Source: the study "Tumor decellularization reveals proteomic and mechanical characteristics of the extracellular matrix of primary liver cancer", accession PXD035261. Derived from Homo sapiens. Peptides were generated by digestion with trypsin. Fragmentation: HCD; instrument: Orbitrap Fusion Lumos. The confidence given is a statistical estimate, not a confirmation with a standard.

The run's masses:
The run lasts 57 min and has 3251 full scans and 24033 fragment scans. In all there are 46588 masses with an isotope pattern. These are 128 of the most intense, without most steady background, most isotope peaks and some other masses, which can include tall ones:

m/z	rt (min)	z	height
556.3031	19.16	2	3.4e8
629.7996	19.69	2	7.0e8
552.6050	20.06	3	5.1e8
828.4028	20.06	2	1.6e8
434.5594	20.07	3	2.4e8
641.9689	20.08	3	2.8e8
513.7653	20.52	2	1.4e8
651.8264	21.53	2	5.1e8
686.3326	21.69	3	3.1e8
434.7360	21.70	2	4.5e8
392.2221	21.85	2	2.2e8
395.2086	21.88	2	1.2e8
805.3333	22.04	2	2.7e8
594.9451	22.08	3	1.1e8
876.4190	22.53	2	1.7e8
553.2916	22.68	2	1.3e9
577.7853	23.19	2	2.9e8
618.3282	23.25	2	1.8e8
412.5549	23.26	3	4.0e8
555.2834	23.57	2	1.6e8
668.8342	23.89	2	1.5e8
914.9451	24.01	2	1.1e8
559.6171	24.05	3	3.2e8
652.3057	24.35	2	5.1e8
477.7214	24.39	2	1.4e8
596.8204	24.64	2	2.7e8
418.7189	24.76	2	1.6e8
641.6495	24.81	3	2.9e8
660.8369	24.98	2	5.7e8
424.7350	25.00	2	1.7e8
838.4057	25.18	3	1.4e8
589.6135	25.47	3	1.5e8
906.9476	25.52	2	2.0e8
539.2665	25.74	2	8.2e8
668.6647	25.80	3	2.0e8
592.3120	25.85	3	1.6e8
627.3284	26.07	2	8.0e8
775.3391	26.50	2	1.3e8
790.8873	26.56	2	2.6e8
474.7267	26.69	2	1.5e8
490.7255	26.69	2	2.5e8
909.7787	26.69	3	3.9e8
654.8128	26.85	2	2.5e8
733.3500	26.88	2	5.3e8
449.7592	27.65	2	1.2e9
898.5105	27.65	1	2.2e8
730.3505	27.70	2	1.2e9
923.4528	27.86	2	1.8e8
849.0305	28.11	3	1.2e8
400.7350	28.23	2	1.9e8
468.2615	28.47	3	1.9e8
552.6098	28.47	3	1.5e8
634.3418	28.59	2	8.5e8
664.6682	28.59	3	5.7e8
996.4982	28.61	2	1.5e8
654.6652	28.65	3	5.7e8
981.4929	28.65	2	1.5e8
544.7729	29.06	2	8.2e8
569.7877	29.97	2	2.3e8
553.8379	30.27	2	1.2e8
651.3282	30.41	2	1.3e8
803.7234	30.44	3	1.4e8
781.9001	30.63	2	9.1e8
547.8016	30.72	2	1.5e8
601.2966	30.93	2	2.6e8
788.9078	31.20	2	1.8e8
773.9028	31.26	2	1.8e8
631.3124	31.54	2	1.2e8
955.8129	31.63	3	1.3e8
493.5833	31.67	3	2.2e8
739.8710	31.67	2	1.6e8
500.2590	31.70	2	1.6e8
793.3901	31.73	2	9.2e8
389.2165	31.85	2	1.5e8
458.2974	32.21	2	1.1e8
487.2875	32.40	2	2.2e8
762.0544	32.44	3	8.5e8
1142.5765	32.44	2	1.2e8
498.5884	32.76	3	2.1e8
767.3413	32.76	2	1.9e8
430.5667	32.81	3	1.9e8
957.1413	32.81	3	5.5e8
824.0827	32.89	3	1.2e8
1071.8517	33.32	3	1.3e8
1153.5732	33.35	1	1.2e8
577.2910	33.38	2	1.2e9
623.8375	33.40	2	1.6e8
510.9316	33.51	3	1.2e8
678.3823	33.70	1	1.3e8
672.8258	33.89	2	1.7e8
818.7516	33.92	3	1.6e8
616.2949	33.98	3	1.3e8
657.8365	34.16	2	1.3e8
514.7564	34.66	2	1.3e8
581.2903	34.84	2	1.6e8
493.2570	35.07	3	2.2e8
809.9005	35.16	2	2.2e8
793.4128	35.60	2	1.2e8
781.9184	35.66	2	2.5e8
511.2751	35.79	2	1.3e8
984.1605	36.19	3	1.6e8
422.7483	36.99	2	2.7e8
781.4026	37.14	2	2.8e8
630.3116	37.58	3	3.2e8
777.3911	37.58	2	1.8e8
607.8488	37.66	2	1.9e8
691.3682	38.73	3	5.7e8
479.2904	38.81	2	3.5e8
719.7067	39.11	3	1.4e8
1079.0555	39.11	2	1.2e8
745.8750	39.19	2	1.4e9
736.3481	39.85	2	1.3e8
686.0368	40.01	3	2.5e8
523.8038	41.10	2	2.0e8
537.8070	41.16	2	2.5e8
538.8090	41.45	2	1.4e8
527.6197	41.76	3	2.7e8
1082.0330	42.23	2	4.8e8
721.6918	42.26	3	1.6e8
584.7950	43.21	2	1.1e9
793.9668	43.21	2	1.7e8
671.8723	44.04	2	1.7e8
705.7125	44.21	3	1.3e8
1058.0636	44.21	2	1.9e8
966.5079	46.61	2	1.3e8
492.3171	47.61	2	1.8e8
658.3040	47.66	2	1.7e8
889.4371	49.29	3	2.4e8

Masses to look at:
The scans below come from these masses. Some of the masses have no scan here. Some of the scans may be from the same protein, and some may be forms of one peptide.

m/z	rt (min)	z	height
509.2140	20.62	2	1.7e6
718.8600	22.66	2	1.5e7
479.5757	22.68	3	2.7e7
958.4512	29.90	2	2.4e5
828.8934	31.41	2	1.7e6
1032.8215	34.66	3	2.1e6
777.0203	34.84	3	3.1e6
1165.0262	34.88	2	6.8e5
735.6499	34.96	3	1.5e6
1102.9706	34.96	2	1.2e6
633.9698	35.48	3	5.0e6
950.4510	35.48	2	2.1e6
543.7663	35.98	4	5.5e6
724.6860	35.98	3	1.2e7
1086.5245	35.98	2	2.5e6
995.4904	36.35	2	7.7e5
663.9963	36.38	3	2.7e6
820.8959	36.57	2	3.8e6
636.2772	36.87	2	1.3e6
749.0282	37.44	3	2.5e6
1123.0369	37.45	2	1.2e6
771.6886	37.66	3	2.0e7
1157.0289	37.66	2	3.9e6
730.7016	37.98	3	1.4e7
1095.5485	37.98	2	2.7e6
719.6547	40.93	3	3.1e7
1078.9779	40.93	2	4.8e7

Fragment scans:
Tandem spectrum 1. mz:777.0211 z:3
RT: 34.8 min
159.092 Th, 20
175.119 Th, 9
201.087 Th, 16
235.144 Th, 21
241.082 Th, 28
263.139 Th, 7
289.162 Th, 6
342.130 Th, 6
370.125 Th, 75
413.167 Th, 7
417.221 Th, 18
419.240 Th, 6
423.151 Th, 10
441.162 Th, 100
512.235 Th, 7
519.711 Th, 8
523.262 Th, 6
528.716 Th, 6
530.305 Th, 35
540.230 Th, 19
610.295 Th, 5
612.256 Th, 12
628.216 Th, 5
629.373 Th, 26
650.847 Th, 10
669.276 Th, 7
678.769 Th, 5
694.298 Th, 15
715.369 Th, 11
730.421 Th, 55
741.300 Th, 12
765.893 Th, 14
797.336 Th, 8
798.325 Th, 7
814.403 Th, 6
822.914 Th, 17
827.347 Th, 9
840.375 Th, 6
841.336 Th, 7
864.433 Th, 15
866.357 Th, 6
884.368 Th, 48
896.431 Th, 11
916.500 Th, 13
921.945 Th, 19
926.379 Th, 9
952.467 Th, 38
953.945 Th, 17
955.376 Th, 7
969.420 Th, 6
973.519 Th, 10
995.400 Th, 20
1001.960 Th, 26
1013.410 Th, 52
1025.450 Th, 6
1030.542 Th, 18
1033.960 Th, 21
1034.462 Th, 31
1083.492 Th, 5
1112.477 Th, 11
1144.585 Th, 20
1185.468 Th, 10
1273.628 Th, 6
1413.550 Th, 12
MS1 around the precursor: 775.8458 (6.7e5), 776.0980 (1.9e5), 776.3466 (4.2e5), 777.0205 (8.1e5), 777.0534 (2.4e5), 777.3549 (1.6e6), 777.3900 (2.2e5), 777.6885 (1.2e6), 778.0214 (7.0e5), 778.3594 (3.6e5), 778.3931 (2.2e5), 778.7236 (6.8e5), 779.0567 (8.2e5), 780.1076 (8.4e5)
Peptide: RVYC(+57.02)DM(+15.99)NTENGGWTVIQNR
Est. probability: 99%
Other possibilities: none found
Source protein: Fibrinogen beta chain (FGB, P02675)
Labelled peaks:
159.092: immonium W
175.119: y_1
289.162: y_2
417.221: y_3
419.240: b_3
519.711: b_8-H2O^2
528.716: b_8^2
530.305: y_4
629.373: y_5
678.769: b_11^2
694.298: b_5
730.421: y_6
841.336: b_6
916.500: y_7
955.376: b_7
973.519: y_8
1030.542: y_9
1144.585: y_10
1185.468: b_9
1273.628: y_11
1413.550: b_12

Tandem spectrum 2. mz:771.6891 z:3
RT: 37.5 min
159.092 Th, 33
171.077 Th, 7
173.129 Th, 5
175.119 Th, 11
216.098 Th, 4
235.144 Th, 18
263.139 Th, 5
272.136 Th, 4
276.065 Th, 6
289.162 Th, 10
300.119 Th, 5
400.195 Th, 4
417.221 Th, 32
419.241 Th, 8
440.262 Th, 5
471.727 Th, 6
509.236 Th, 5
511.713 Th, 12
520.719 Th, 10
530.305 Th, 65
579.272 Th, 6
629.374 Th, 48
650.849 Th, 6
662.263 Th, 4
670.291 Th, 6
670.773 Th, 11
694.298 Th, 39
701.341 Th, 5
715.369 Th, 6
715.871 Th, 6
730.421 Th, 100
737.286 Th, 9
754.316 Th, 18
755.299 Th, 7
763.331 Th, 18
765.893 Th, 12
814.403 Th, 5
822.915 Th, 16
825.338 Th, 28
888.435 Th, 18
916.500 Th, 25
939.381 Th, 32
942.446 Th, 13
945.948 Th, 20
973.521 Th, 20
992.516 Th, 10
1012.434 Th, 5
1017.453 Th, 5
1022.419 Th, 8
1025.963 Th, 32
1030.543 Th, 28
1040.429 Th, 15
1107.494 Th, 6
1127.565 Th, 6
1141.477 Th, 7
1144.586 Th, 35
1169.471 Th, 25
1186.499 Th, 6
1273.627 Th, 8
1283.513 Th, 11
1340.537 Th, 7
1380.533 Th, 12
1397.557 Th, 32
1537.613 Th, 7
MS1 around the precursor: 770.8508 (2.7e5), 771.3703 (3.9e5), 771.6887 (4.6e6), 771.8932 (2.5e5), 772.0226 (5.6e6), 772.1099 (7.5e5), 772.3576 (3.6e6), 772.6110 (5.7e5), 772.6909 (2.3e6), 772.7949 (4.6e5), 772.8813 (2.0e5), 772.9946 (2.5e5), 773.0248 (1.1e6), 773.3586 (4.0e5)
Compared with scan 1, this peptide measures about 16.00 Da lighter. Recurring here: scan 1's y_4, y_5, y_6, y_7, y_8, y_9, y_10 and y_11. Shifted by that mass, divided by the ion's charge: scan 1's b_6 to 825.338, b_7 to 939.381, b_8^2 to 520.719, b_9 to 1169.471, b_11^2 to 670.773.
Peptide: RVYC(+57.02)DMNTENGGWTVIQNR
Est. probability: 99%
Other possibilities: none found
Source protein: Fibrinogen beta chain (FGB, P02675)
Labelled peaks:
159.092: immonium W
175.119: y_1
216.098: int(NT)
235.144: int(VY-CO)
263.139: int(VY)
272.136: y_2-NH3
276.065: int(C(+57.02)D)
289.162: y_2
400.195: y_3-NH3
417.221: y_3
419.241: b_3
511.713: b_8-H2O^2
520.719: b_8^2
530.305: y_4
579.272: b_4
629.374: y_5
662.263: b_11-NH3^2
670.773: b_11^2
694.298: b_5
730.421: y_6
825.338: b_6
916.500: y_7
939.381: b_7
973.521: y_8
1012.434: a_8
1022.419: b_8-H2O
1030.543: y_9
1040.429: b_8
1127.565: y_10-NH3
1141.477: a_9
1144.586: y_10
1169.471: b_9
1273.627: y_11
1283.513: b_10
1340.537: b_11
1380.533: b_12-NH3
1397.557: b_12

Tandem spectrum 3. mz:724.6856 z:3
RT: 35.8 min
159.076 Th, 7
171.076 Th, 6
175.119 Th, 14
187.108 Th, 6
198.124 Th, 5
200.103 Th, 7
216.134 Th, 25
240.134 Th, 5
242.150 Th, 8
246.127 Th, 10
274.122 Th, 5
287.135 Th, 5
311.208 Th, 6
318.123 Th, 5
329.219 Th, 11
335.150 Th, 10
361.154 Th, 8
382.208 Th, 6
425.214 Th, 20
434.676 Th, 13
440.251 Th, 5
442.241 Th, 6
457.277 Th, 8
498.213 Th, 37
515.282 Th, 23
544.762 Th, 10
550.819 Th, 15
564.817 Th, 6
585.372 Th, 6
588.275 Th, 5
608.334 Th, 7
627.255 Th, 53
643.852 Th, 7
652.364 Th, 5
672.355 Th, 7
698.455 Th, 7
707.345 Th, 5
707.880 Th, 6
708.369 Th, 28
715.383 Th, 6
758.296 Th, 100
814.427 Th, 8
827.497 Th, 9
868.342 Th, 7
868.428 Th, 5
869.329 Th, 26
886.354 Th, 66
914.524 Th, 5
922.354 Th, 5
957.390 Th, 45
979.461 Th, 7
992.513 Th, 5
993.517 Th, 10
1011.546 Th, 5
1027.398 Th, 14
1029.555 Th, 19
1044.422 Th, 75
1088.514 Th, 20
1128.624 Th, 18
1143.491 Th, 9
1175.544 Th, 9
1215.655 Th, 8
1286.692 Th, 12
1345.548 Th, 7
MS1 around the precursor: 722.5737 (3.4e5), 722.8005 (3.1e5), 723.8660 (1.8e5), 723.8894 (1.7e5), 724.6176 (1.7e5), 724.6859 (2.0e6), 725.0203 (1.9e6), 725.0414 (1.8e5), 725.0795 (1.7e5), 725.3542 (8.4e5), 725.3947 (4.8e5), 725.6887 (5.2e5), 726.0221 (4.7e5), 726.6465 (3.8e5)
Peptide: SKIQKLESDVSAQMEYC(+57.02)R
Est. probability: 99%
Other possibilities: none found
Source protein: Fibrinogen beta chain (FGB, P02675)
Labelled peaks:
159.076: int(SA)
175.119: y_1
187.108: int(VS)
198.124: b_2-H2O
200.103: int(AQ)
216.134: b_2
242.150: int(IQ)
287.135: int(SAQ)
311.208: b_3-H2O
318.123: y_2-NH3
329.219: b_3
335.150: y_2
434.676: y_6-H2O^2
440.251: b_4-NH3
457.277: b_4
498.213: y_3
515.282: b_9^2
564.817: b_10^2
585.372: b_5
608.334: b_11^2
627.255: y_4
643.852: b_12^2
698.455: b_6
707.880: b_13^2
758.296: y_5
827.497: b_7
868.342: y_6-H2O
869.329: y_6-NH3
886.354: y_6
914.524: b_8
957.390: y_7
1011.546: b_9-H2O
1027.398: y_8-NH3
1029.555: b_9
1044.422: y_8
1128.624: b_10
1143.491: y_9
1215.655: b_11
1286.692: b_12
1345.548: y_11

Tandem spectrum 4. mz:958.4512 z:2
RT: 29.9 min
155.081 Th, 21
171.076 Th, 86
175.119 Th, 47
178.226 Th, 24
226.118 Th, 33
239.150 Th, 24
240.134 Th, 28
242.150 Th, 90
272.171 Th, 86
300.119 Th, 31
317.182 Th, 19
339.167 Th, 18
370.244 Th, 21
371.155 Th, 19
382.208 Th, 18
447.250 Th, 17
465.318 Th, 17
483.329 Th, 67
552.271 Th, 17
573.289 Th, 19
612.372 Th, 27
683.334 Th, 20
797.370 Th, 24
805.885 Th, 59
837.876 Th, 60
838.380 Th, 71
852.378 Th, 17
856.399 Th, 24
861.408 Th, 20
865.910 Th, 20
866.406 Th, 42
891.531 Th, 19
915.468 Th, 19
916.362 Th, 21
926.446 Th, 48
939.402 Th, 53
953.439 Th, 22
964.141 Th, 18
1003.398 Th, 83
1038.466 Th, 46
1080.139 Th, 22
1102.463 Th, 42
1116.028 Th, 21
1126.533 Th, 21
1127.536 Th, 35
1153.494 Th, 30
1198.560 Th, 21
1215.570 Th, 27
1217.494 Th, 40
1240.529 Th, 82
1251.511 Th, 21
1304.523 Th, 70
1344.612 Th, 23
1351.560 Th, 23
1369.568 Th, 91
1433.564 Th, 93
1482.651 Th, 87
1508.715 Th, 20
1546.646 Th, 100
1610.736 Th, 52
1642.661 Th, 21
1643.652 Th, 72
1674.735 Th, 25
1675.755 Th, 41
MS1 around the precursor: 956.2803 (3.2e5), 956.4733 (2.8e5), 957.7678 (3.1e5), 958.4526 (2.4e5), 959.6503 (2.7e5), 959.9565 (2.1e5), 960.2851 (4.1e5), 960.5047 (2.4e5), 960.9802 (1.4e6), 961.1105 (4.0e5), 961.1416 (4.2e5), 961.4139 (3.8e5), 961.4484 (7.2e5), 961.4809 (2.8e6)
Peptide: IQKLESDVSAQM(+15.99)EYCR
Est. probability: 99%
Other possibilities: none found
Source protein: Fibrinogen beta chain (FGB, P02675)
Labelled peaks:
175.119: y_1
242.150: b_2
370.244: b_3
465.318: b_4-H2O
483.329: b_4
612.372: b_5
837.876: y_14^2
838.380: y_14^2 13C
916.362: y_7
926.446: parent-CH4SO^2
939.402: y_8-CH4SO
1003.398: y_8
1038.466: y_9-CH4SO
1102.463: y_9
1153.494: y_10-CH4SO
1217.494: y_10
1240.529: y_11-CH4SO
1304.523: y_11
1369.568: y_12-CH4SO
1433.564: y_12
1482.651: y_13-CH4SO
1546.646: y_13
1610.736: y_14-CH4SO
1674.735: y_14

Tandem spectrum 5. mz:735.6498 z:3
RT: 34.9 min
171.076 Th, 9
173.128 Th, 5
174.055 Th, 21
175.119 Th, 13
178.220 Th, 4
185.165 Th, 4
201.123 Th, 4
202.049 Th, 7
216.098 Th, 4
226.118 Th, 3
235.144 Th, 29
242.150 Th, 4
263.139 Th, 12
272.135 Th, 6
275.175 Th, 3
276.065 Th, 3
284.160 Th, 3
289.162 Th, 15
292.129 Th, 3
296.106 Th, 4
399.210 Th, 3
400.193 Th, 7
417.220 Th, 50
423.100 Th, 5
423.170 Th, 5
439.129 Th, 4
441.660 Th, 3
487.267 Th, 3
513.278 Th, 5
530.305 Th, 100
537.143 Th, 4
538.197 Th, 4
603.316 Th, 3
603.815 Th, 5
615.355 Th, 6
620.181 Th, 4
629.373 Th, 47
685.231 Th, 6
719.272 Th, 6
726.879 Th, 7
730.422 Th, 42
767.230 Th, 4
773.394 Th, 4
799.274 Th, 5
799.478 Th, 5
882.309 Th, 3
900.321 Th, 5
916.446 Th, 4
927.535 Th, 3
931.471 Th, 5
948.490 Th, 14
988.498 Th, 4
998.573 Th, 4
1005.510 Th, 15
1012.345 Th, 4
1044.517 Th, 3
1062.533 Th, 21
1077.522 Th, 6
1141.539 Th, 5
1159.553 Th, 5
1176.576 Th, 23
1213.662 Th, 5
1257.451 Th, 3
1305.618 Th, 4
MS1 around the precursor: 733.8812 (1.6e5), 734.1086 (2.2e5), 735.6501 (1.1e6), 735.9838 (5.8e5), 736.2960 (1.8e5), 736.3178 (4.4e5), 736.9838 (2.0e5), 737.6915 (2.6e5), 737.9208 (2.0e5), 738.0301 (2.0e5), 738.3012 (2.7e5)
Relative to scan 1, this peptide measures about 124.11 Da lighter. Shared peaks include that scan's y_1, y_2, y_3, y_4, y_5 and y_6.
Peptide: VYC(+57.02)DM(+15.99)NTENGGW(+31.99)TVIQNR
Est. probability: 90%
Other possibilities: none found
Source protein: Fibrinogen beta chain (FGB, P02675)
Labelled peaks:
173.128: int(TV-CO)
175.119: y_1
201.123: int(TV)
216.098: int(NT)
235.144: a_2
242.150: int(IQ)
263.139: b_2
272.135: y_2-NH3
276.065: int(C(+57.02)D)
289.162: y_2
399.210: y_3-H2O
400.193: y_3-NH3
417.220: y_3
423.100: int(C(+57.02)DM(+15.99))
423.170: b_3
439.129: int(YC(+57.02)D)
513.278: y_4-NH3
530.305: y_4
537.143: int(C(+57.02)DM(+15.99)N)
538.197: b_4
629.373: y_5
685.231: b_5
730.422: y_6
799.274: b_6
882.309: b_7-H2O
900.321: b_7
931.471: y_7-NH3
948.490: y_7
1005.510: y_8
1012.345: b_8-NH3
1044.517: y_9-H2O
1062.533: y_9
1159.553: y_10-NH3
1176.576: y_10
1257.451: b_11
1305.618: y_11

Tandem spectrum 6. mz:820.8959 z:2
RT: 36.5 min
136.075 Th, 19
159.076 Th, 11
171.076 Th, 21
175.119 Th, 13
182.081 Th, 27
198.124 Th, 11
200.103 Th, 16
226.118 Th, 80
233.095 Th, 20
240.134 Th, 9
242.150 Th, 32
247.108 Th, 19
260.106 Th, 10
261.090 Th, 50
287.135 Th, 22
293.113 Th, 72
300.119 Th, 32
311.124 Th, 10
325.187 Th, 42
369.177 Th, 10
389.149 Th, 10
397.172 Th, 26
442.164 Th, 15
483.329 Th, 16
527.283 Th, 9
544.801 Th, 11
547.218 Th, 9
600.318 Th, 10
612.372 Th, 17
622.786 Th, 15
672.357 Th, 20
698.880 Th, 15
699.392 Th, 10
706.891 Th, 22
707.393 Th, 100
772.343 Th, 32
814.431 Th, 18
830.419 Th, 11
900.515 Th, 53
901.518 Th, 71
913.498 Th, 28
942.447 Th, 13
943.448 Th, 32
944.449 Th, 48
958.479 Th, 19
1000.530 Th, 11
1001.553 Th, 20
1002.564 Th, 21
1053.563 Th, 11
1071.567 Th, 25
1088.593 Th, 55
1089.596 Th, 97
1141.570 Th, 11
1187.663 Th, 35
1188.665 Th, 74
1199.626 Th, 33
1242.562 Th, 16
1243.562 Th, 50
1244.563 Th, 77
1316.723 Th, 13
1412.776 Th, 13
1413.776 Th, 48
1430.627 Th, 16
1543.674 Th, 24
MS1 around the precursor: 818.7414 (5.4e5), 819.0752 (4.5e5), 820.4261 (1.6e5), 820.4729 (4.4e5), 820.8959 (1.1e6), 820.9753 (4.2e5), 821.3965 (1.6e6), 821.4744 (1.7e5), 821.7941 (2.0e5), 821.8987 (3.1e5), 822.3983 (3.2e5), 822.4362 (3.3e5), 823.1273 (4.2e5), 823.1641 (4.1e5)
Relative to scan 4, the neutral mass is about 275.11 Da lighter. Shared peaks include scan 4's b_2, b_4 and b_5.
Peptide: IQKLESDVSAQMEY
Est. probability: 99%
Other possibilities: none found
Source protein: Fibrinogen beta chain (FGB, P02675)
Labelled peaks:
136.075: immonium Y
182.081: y_1
242.150: b_2
287.135: int(SAQ)
293.113: y_2-H2O
311.124: y_2
389.149: int(QME)
442.164: y_3
483.329: b_4
527.283: b_10-H2O^2
600.318: b_11^2
612.372: b_5
814.431: b_7
913.498: b_8
1000.530: b_9
1053.563: b_10-H2O
1071.567: b_10
1199.626: b_11

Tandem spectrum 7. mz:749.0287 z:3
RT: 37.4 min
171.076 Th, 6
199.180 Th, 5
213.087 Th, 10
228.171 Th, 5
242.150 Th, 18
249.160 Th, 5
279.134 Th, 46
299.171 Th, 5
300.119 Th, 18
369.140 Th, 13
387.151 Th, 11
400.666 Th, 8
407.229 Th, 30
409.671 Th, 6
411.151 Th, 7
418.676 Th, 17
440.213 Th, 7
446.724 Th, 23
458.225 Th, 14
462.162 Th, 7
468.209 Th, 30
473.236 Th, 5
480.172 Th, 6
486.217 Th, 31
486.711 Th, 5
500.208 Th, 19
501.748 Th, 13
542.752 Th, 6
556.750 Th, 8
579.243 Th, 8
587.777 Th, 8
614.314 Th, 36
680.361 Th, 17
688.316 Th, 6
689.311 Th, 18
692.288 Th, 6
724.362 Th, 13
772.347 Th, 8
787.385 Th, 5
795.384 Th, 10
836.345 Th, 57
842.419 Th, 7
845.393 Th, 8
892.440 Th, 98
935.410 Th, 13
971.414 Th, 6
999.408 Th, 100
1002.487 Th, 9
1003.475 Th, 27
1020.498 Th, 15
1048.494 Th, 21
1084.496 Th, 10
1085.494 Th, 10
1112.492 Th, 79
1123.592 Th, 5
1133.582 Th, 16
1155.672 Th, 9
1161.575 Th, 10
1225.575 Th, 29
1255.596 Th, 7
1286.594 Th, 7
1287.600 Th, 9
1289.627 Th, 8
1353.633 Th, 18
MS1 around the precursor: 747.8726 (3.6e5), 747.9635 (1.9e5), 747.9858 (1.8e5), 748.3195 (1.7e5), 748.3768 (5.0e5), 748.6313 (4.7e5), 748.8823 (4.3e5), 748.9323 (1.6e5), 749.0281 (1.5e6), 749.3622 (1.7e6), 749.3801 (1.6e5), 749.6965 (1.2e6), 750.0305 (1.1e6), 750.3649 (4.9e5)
Peptide: KGGETSEM(+15.99)YLIQPDSSVKPY
Est. probability: 99%
Other possibilities: none found
Source protein: Fibrinogen beta chain (FGB, P02675)
Labelled peaks:
213.087: int(PD)
228.171: int(VK)
242.150: int(IQ)
279.134: y_2
300.119: int(PDS)
387.151: int(PDSS)
407.229: y_3
409.671: b_8-H2O^2
418.676: b_8^2
446.724: y_8^2
473.236: b_5
486.217: int(PDSSV)
500.208: b_9^2
501.748: y_9-H2O^2
556.750: b_10^2
614.314: int(PDSSVK)
680.361: y_6
689.311: b_7
772.347: b_8-CH4SO
795.384: y_7
836.345: b_8
892.440: y_8
935.410: b_9-CH4SO
971.414: a_9
999.408: b_9
1002.487: y_9-H2O
1003.475: y_9-NH3
1020.498: y_9
1048.494: b_10-CH4SO
1084.496: a_10
1085.494: a_10 13C
1112.492: b_10
1133.582: y_10
1161.575: b_11-CH4SO
1225.575: b_11
1353.633: b_12

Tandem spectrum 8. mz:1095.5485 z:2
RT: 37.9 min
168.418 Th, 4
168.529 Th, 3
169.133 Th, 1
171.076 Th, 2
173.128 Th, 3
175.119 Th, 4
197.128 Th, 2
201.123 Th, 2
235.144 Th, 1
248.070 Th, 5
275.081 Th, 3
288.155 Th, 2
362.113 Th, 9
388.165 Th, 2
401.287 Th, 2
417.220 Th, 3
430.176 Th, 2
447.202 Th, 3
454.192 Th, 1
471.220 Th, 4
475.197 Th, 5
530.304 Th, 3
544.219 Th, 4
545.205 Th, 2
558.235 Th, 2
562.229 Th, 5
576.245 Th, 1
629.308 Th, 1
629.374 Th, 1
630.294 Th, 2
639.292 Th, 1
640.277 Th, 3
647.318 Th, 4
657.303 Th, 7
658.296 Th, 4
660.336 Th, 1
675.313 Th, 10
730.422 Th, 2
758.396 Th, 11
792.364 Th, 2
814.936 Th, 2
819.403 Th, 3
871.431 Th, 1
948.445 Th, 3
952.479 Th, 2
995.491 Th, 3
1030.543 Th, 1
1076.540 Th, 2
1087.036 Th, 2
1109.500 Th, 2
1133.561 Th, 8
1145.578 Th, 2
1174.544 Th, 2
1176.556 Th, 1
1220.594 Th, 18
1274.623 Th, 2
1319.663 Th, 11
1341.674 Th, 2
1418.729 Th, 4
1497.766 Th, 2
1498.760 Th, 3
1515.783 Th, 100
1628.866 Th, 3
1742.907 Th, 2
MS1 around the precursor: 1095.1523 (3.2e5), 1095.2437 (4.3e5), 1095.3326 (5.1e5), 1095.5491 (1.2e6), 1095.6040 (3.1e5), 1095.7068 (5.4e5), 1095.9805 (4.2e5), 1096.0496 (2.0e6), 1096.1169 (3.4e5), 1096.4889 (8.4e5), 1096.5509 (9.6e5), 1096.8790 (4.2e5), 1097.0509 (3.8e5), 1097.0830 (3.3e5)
Peptide: TVSC(+57.02)NIPVVSGKEC(+57.02)EEIIR
Est. probability: 99%
Other possibilities: none found
Source protein: Fibrinogen beta chain (FGB, P02675)
Labelled peaks:
169.133: int(PV-CO)
173.128: a_2
175.119: y_1
197.128: int(PV)
201.123: b_2
248.070: int(SC(+57.02))
275.081: int(C(+57.02)N)
288.155: b_3
362.113: int(SC(+57.02)N)
388.165: int(C(+57.02)NI)
401.287: y_3
430.176: b_4-H2O
475.197: int(SC(+57.02)NI)
544.219: b_5-H2O
545.205: b_5-NH3
562.229: b_5
647.318: a_6
657.303: b_6-H2O
660.336: y_11^2
675.313: b_6
758.396: y_13^2
814.936: y_14^2
819.403: y_6
871.431: b_8
948.445: y_7
995.491: y_17^2
1076.540: y_8
1087.036: parent-NH3^2
1133.561: y_9
1220.594: y_10
1319.663: y_11
1418.729: y_12
1497.766: y_13-H2O
1498.760: y_13-NH3
1515.783: y_13
1628.866: y_14
1742.907: y_15

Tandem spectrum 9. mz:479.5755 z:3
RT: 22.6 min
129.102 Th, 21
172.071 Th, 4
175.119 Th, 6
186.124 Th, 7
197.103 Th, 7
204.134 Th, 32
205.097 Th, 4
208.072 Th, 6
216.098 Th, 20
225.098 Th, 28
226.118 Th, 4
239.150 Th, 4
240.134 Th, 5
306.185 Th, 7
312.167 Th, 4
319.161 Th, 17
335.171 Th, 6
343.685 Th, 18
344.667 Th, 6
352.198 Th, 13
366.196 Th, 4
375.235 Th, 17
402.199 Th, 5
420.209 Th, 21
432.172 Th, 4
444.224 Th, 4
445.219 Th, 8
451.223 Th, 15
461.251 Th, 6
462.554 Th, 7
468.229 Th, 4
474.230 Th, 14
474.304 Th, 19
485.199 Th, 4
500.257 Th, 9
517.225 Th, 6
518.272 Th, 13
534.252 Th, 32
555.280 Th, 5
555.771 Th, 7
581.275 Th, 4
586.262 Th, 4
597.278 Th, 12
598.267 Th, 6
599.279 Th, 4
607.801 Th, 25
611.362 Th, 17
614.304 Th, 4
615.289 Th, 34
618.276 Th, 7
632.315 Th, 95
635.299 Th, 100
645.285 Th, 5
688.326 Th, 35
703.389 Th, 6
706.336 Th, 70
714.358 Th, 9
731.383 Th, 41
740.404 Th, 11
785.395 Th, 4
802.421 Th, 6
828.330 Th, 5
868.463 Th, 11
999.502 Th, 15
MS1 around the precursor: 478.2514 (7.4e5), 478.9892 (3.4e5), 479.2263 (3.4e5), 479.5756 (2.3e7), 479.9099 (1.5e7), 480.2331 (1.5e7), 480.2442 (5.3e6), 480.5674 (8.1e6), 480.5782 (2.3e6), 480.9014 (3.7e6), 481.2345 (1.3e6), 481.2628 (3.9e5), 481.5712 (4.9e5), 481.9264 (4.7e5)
Peptide: KQGFGNVATNTDGK
Est. probability: 99%
Other possibilities: none found
Source protein: Fibrinogen beta chain (FGB, P02675)
Labelled peaks:
129.102: y_1-H2O
172.071: int(GN)
186.124: y_2-H2O
204.134: y_2
205.097: int(GF)
216.098: int(TN)
239.150: b_2-H2O
240.134: b_2-NH3
319.161: y_3
344.667: y_7-H2O^2
366.196: b_7^2
402.199: y_4-H2O
420.209: y_4
432.172: int(TNTD)
444.224: b_4-NH3
451.223: y_9-H2O^2
461.251: b_4
500.257: b_5-H2O
517.225: y_5-NH3
518.272: b_5
534.252: y_5
614.304: b_6-H2O
615.289: b_6-NH3
618.276: y_6-NH3
632.315: b_6
635.299: y_6
688.326: y_7-H2O
703.389: a_7
706.336: y_7
714.358: b_7-NH3
731.383: b_7
785.395: b_8-NH3
802.421: b_8
999.502: b_10-H2O

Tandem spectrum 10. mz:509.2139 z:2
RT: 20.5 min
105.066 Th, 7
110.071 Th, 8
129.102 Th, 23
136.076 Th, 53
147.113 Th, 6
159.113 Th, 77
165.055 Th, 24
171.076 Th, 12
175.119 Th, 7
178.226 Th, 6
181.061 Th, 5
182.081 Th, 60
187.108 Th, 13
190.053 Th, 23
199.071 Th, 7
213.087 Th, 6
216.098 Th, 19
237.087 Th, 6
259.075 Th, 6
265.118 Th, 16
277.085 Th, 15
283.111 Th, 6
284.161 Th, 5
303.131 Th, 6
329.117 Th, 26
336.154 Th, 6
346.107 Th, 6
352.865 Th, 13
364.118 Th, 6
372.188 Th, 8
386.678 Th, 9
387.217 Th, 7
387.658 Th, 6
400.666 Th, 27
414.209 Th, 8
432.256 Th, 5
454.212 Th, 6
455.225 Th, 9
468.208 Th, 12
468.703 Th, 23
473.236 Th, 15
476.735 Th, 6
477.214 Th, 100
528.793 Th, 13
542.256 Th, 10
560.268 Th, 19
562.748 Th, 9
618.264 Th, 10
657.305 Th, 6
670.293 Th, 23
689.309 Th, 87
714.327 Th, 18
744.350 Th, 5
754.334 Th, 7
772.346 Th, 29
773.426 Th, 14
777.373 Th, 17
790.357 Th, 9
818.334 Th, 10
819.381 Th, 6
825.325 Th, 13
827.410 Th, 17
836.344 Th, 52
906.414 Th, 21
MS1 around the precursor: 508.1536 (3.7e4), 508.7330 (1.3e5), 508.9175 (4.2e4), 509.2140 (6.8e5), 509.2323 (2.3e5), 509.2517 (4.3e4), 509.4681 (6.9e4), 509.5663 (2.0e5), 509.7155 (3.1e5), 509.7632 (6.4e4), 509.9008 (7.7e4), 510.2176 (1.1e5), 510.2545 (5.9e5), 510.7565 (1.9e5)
Against scan 7, this peptide measures about 1227.65 Da lighter. The peaks in common include that scan's b_5, b_7 and b_8.
Peptide: KGGETSEM(+15.99)Y
Est. probability: 99%
Other possibilities: none found
Source protein: Fibrinogen beta chain (FGB, P02675)
Labelled peaks:
136.076: immonium Y
182.081: y_1
265.118: y_2-CH4SO
329.117: y_2
336.154: b_7-H2O^2
346.107: int(SEM(+15.99)-H2O)
364.118: int(SEM(+15.99))
372.188: b_4
455.225: b_5-H2O
473.236: b_5
477.214: parent-CH4SO^2
542.256: b_6-H2O
560.268: b_6
689.309: b_7
772.346: b_8-CH4SO
818.334: b_8-H2O
825.325: y_8-CH4SO
836.344: b_8

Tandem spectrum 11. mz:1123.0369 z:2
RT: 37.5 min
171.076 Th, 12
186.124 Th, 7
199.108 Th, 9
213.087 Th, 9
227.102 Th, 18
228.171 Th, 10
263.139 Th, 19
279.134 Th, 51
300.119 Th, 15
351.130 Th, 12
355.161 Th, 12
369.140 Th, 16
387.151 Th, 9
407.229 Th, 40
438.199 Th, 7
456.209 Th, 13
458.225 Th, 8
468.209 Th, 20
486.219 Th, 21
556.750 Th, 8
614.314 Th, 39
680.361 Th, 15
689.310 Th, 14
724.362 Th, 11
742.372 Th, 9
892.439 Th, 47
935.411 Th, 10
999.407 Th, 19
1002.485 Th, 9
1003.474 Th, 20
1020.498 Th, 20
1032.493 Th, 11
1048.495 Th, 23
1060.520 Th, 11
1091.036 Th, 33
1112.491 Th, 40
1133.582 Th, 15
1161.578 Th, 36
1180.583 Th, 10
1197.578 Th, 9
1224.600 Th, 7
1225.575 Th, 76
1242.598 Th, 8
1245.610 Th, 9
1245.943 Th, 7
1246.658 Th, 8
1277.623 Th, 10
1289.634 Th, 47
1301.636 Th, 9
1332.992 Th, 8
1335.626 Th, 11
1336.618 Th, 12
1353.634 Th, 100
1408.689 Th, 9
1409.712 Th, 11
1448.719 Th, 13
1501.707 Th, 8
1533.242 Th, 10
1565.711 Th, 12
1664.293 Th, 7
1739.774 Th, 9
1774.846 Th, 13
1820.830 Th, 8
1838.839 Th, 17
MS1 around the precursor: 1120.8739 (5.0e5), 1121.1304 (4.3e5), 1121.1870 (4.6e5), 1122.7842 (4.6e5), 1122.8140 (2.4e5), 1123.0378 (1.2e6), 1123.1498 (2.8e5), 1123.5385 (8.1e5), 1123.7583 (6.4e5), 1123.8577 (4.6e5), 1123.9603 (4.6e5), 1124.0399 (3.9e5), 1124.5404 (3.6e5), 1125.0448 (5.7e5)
The same neutral mass as scan 7, in a different charge state and at about the same time. The peaks in common include scan 7's b_11, b_12, y_2, y_3, y_6, y_8, y_9 and y_10.
Peptide: KGGETSEM(+15.99)YLIQPDSSVKPY
Est. probability: 99%
Other possibilities: none found
Source protein: Fibrinogen beta chain (FGB, P02675)
Labelled peaks:
186.124: b_2
213.087: int(PD)
228.171: int(VK)
279.134: y_2
300.119: int(PDS)
355.161: b_4-NH3
387.151: int(PDSS)
407.229: y_3
456.209: b_5-NH3
486.219: int(PDSSV)
556.750: b_10^2
614.314: int(PDSSVK)
680.361: y_6
689.310: b_7
892.439: y_8
935.411: b_9-CH4SO
999.407: b_9
1002.485: y_9-H2O
1003.474: y_9-NH3
1020.498: y_9
1032.493: b_19^2
1048.495: b_10-CH4SO
1091.036: parent-CH4SO^2
1112.491: b_10
1133.582: y_10
1161.578: b_11-CH4SO
1197.578: a_11
1225.575: b_11
1246.658: y_11
1289.634: b_12-CH4SO
1335.626: b_12-H2O
1336.618: b_12-NH3
1353.634: b_12
1501.707: b_14-CH4SO
1565.711: b_14
1739.774: b_16
1774.846: b_17-CH4SO
1820.830: b_17-H2O
1838.839: b_17

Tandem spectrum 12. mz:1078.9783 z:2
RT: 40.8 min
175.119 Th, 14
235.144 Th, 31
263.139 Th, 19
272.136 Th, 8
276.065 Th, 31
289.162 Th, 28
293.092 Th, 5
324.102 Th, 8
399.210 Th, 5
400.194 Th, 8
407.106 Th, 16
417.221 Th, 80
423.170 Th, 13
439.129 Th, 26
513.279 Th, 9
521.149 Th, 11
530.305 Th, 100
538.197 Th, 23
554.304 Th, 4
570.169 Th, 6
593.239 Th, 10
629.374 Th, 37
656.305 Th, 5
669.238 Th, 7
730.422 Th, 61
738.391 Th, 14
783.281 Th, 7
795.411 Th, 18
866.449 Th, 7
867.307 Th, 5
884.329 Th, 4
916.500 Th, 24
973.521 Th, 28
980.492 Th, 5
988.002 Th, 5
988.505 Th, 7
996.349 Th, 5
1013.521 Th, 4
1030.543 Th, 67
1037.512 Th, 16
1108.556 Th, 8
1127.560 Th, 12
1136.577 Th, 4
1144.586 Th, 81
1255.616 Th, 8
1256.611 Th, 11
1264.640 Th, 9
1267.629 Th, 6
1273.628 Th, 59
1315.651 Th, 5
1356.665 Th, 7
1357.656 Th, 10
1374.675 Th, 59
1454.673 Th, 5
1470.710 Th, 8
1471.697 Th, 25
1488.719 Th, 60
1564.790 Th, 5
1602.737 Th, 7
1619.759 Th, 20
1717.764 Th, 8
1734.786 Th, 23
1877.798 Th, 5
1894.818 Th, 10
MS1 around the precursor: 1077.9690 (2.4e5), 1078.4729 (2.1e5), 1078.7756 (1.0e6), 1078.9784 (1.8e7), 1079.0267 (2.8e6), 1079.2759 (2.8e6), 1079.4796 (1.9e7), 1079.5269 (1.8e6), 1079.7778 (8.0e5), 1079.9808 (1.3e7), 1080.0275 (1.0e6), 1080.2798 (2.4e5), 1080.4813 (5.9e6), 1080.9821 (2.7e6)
Compared with scan 2, this peptide measures about 156.10 Da lighter. Recurring here: scan 2's y_4, y_5, y_6, y_7, y_8, y_9, y_10 and y_11. Shifted by that mass: that scan's b_3 to 263.139 (b_2 here), b_4 to 423.170 (b_3 here), b_5 to 538.197 (b_4 here), b_6 to 669.238 (b_5 here), b_7 to 783.281 (b_6 here).
Peptide: VYC(+57.02)DMNTENGGWTVIQNR
Est. probability: 99%
Other possibilities: none found
Source protein: Fibrinogen beta chain (FGB, P02675)
Labelled peaks:
175.119: y_1
235.144: a_2
263.139: b_2
272.136: y_2-NH3
276.065: int(C(+57.02)D)
289.162: y_2
324.102: int(YC(+57.02))
399.210: y_3-H2O
400.194: y_3-NH3
407.106: int(C(+57.02)DM)
417.221: y_3
423.170: b_3
439.129: int(YC(+57.02)D)
513.279: y_4-NH3
521.149: int(C(+57.02)DMN)
530.305: y_4
538.197: b_4
570.169: int(YC(+57.02)DM)
629.374: y_5
669.238: b_5
730.422: y_6
783.281: b_6
867.307: b_7-NH3
884.329: b_7
916.500: y_7
973.521: y_8
996.349: b_8-NH3
1013.521: y_9-NH3
1030.543: y_9
1127.560: y_10-NH3
1144.586: y_10
1255.616: y_11-H2O
1256.611: y_11-NH3
1273.628: y_11
1356.665: y_12-H2O
1357.656: y_12-NH3
1374.675: y_12
1470.710: y_13-H2O
1471.697: y_13-NH3
1488.719: y_13
1602.737: y_14-NH3
1619.759: y_14
1717.764: y_15-NH3
1734.786: y_15
1877.798: y_16-NH3
1894.818: y_16

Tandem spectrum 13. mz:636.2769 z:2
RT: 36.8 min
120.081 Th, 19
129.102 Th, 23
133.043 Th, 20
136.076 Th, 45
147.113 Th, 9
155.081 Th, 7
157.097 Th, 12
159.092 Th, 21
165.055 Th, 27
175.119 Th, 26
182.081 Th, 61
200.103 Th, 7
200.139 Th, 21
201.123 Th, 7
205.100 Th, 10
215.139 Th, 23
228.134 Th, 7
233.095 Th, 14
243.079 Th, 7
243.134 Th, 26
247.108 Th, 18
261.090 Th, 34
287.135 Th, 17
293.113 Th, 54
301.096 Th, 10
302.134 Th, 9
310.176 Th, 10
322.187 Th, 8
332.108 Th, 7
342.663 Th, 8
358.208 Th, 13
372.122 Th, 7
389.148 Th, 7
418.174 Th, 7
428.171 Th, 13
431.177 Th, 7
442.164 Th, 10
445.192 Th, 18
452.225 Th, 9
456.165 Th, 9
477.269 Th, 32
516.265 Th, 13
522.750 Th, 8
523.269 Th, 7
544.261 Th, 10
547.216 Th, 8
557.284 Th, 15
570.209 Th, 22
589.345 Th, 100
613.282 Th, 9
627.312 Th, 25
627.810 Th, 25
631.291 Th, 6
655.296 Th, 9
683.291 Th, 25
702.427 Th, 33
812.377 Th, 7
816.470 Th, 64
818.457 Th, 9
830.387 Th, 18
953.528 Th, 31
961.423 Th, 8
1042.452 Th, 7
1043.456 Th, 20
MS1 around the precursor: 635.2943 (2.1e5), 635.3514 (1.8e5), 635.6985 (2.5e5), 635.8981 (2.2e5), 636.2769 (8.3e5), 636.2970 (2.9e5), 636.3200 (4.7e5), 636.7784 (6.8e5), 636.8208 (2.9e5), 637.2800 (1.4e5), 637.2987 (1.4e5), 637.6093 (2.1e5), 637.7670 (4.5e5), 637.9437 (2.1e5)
Relative to scan 6, this peptide measures about 369.24 Da lighter. Recurring here: that scan's y_1 and y_3. Shifted by that mass: that scan's b_5 to 243.134 (b_2 here), b_7 to 445.192 (b_4 here), b_8 to 544.261 (b_5 here), b_9 to 631.291 (b_6 here), b_11 to 830.387 (b_8 here).
Peptide: LESDVSAQMEY
Est. probability: 99%
Other possibilities: none found
Source protein: Fibrinogen beta chain (FGB, P02675)
Labelled peaks:
136.076: immonium Y
182.081: y_1
215.139: a_2
243.134: b_2
287.135: int(SAQ)
293.113: y_2-H2O
302.134: int(SDV)
332.108: int(ESD)
389.148: int(QME)
418.174: int(SAQM)
431.177: int(ESDV)
442.164: y_3
445.192: b_4
516.265: a_5
544.261: b_5
613.282: b_6-H2O
631.291: b_6
812.377: b_8-H2O
830.387: b_8
961.423: b_9

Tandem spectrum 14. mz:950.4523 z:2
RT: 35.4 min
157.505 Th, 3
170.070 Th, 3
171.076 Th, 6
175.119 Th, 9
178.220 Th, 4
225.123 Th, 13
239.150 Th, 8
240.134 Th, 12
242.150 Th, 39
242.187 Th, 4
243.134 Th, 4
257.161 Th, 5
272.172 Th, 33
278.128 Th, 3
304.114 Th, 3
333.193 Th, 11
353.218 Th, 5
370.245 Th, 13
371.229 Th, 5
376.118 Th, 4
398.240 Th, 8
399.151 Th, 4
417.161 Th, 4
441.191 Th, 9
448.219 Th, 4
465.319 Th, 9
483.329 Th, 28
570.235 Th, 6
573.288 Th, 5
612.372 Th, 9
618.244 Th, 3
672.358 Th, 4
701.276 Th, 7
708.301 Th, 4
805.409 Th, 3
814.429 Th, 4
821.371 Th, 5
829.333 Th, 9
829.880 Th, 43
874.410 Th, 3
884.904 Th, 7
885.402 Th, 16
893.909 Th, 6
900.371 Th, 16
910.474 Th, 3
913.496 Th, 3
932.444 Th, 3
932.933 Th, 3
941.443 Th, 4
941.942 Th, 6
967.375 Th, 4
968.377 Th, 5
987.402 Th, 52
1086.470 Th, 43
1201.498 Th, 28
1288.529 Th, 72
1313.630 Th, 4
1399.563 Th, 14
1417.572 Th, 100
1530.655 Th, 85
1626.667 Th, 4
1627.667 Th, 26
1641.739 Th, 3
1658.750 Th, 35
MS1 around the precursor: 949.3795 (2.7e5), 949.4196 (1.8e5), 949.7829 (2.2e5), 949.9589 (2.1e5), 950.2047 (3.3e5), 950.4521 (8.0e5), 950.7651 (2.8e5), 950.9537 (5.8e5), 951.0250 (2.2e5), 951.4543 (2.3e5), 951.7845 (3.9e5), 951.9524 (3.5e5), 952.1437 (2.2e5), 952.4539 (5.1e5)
Against scan 4, the neutral mass is about 16.00 Da lighter. The peaks in common include that scan's b_2, b_3, b_4, b_5 and y_1. Shifted by that mass: that scan's y_7 to 900.371, y_8 to 987.402, y_9 to 1086.470, y_10 to 1201.498, y_11 to 1288.529.
Peptide: IQKLESDVSAQMEYCR
Est. probability: 99%
Other possibilities: none found
Source protein: Fibrinogen beta chain (FGB, P02675)
Labelled peaks:
175.119: y_1
225.123: b_2-NH3
242.150: b_2
242.187: int(KL)
243.134: int(LE)
257.161: int(QK)
278.128: y_2
353.218: b_3-NH3
370.245: b_3
371.229: int(KLE)
441.191: y_3
465.319: b_4-H2O
483.329: b_4
570.235: y_4
612.372: b_5
701.276: y_5
814.429: b_7
821.371: y_14-NH3^2
829.333: y_6
829.880: y_14^2
884.904: y_15-H2O^2
885.402: y_15-NH3^2
893.909: y_15^2
900.371: y_7
913.496: b_8
941.443: parent-H2O^2
941.942: parent-NH3^2
987.402: y_8
1086.470: y_9
1201.498: y_10
1288.529: y_11
1313.630: b_12-NH3
1399.563: y_12-H2O
1417.572: y_12
1530.655: y_13
1641.739: y_14-NH3
1658.750: y_14

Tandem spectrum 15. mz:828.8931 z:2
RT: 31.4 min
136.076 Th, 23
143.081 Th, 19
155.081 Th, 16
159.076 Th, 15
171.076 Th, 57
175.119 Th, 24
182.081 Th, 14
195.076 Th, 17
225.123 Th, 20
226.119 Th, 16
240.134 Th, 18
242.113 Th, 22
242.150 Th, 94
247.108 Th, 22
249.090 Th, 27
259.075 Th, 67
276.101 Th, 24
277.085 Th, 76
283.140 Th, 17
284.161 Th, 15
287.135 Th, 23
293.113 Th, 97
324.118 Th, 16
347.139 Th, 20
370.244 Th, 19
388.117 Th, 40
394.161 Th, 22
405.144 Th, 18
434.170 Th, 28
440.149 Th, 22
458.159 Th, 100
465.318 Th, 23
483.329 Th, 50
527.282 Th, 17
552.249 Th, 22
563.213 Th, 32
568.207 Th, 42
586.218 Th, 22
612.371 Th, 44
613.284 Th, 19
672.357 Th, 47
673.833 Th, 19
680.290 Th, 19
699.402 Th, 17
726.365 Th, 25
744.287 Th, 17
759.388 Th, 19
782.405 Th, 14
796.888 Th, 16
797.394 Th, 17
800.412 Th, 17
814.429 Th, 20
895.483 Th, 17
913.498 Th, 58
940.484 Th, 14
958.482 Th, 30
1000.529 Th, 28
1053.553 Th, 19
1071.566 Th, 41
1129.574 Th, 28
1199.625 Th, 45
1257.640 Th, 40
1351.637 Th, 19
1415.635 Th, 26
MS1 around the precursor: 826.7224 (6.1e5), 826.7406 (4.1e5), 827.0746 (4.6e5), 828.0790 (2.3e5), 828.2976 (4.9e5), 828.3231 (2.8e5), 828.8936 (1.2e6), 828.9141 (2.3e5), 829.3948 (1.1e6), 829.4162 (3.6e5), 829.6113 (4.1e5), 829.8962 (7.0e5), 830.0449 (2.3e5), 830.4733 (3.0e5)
Against scan 6, the neutral mass is about 15.99 Da heavier. Recurring here: scan 6's b_4, b_5, b_7, b_8, b_9, b_10, b_11 and y_1. Moved by the same mass: scan 6's y_3 to 458.159.
Peptide: IQKLESDVSAQM(+15.99)EY
Est. probability: 99%
Other possibilities: none found
Source protein: Fibrinogen beta chain (FGB, P02675)
Labelled peaks:
136.076: immonium Y
159.076: int(SA)
182.081: y_1
225.123: b_2-NH3
242.150: b_2
249.090: int(M(+15.99)E-CO)
259.075: int(M(+15.99)E-H2O)
276.101: int(QM(+15.99))
277.085: int(M(+15.99)E)
287.135: int(SAQ)
293.113: y_2-H2O
347.139: int(AQM(+15.99))
370.244: b_3
394.161: y_3-CH4SO
405.144: int(QM(+15.99)E)
434.170: int(SAQM(+15.99))
440.149: y_3-H2O
458.159: y_3
465.318: b_4-H2O
483.329: b_4
527.282: b_10-H2O^2
568.207: y_4-H2O
586.218: y_4
612.371: b_5
673.833: b_12^2
680.290: y_6-CH4SO
699.402: b_6
744.287: y_6
796.888: parent-CH4SO^2
797.394: parent-CH4SO^2 13C
814.429: b_7
895.483: b_8-H2O
913.498: b_8
1000.529: b_9
1053.553: b_10-H2O
1071.566: b_10
1199.625: b_11
1351.637: y_12-CH4SO
1415.635: y_12

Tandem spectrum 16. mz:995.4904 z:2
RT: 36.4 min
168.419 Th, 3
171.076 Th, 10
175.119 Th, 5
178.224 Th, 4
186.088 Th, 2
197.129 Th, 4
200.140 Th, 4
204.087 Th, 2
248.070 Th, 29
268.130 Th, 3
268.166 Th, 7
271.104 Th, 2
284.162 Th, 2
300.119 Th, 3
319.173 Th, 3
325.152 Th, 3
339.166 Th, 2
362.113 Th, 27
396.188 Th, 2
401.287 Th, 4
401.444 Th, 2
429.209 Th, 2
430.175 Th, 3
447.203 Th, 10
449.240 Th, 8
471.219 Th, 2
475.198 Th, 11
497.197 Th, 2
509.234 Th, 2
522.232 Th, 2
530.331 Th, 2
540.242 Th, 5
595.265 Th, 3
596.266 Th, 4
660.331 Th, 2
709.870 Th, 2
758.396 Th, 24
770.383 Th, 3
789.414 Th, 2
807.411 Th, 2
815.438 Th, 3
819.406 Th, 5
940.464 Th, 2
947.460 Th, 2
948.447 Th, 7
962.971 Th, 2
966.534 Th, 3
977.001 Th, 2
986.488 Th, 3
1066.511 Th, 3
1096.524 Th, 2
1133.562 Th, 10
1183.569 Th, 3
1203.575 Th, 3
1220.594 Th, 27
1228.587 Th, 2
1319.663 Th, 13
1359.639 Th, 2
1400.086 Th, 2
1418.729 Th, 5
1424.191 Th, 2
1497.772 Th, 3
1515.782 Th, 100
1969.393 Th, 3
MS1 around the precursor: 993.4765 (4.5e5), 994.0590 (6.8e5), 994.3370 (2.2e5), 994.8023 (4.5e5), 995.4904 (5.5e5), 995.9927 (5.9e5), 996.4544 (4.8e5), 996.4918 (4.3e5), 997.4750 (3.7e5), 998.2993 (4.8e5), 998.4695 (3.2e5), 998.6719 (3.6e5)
Against scan 8, the neutral mass is about 200.12 Da lighter. Recurring here: scan 8's y_7, y_9, y_10, y_11, y_11^2, y_12, y_13 and y_13^2. Shifted by that mass: scan 8's b_5 to 362.113 (b_3 here), b_6 to 475.198 (b_4 here).
Peptide: SC(+57.02)NIPVVSGKEC(+57.02)EEIIR
Est. probability: 99%
Other possibilities: none found
Source protein: Fibrinogen beta chain (FGB, P02675)
Labelled peaks:
175.119: y_1
197.129: int(PV)
248.070: b_2
362.113: b_3
401.287: y_3
447.203: a_4
475.198: b_4
530.331: y_4
660.331: y_11^2
709.870: y_12^2
758.396: y_13^2
770.383: b_7
819.406: y_6
948.447: y_7
986.488: parent-H2O^2
1133.562: y_9
1203.575: y_10-NH3
1220.594: y_10
1319.663: y_11
1418.729: y_12
1497.772: y_13-H2O
1515.782: y_13

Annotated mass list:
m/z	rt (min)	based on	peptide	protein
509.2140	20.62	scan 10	KGGETSEM(+15.99)Y	FGB
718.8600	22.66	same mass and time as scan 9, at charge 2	KQGFGNVATNTDGK	FGB
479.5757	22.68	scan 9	KQGFGNVATNTDGK	FGB
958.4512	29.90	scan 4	IQKLESDVSAQM(+15.99)EYCR	FGB
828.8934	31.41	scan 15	IQKLESDVSAQM(+15.99)EY	FGB
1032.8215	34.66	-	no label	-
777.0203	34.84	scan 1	RVYC(+57.02)DM(+15.99)NTENGGWTVIQNR	FGB
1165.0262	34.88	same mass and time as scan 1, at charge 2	RVYC(+57.02)DM(+15.99)NTENGGWTVIQNR	FGB
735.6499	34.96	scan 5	VYC(+57.02)DM(+15.99)NTENGGW(+31.99)TVIQNR	FGB
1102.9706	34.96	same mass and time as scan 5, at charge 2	VYC(+57.02)DM(+15.99)NTENGGW(+31.99)TVIQNR	FGB
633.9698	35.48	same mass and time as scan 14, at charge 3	IQKLESDVSAQMEYCR	FGB
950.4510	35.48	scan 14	IQKLESDVSAQMEYCR	FGB
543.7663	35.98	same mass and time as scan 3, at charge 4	SKIQKLESDVSAQMEYC(+57.02)R	FGB
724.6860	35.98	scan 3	SKIQKLESDVSAQMEYC(+57.02)R	FGB
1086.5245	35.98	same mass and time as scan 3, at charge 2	SKIQKLESDVSAQMEYC(+57.02)R	FGB
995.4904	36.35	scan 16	SC(+57.02)NIPVVSGKEC(+57.02)EEIIR	FGB
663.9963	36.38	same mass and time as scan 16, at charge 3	SC(+57.02)NIPVVSGKEC(+57.02)EEIIR	FGB
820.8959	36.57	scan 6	IQKLESDVSAQMEY	FGB
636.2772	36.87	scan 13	LESDVSAQMEY	FGB
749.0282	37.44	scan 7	KGGETSEM(+15.99)YLIQPDSSVKPY	FGB
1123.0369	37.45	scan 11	KGGETSEM(+15.99)YLIQPDSSVKPY	FGB
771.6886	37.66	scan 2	RVYC(+57.02)DMNTENGGWTVIQNR	FGB
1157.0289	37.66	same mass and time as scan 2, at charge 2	RVYC(+57.02)DMNTENGGWTVIQNR	FGB
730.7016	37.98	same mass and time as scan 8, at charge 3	TVSC(+57.02)NIPVVSGKEC(+57.02)EEIIR	FGB
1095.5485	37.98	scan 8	TVSC(+57.02)NIPVVSGKEC(+57.02)EEIIR	FGB
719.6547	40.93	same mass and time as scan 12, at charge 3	VYC(+57.02)DMNTENGGWTVIQNR	FGB
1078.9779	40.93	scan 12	VYC(+57.02)DMNTENGGWTVIQNR	FGB

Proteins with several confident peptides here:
- Scans 1, 2, 3, 4, 5, 6, 7, 8, 9, 10, 11, 12, 13, 14, 15 and 16: 11 peptides of Fibrinogen beta chain (FGB, P02675). These scans cover residues 207-224, 228-285 and 300-313 of its 491 residues.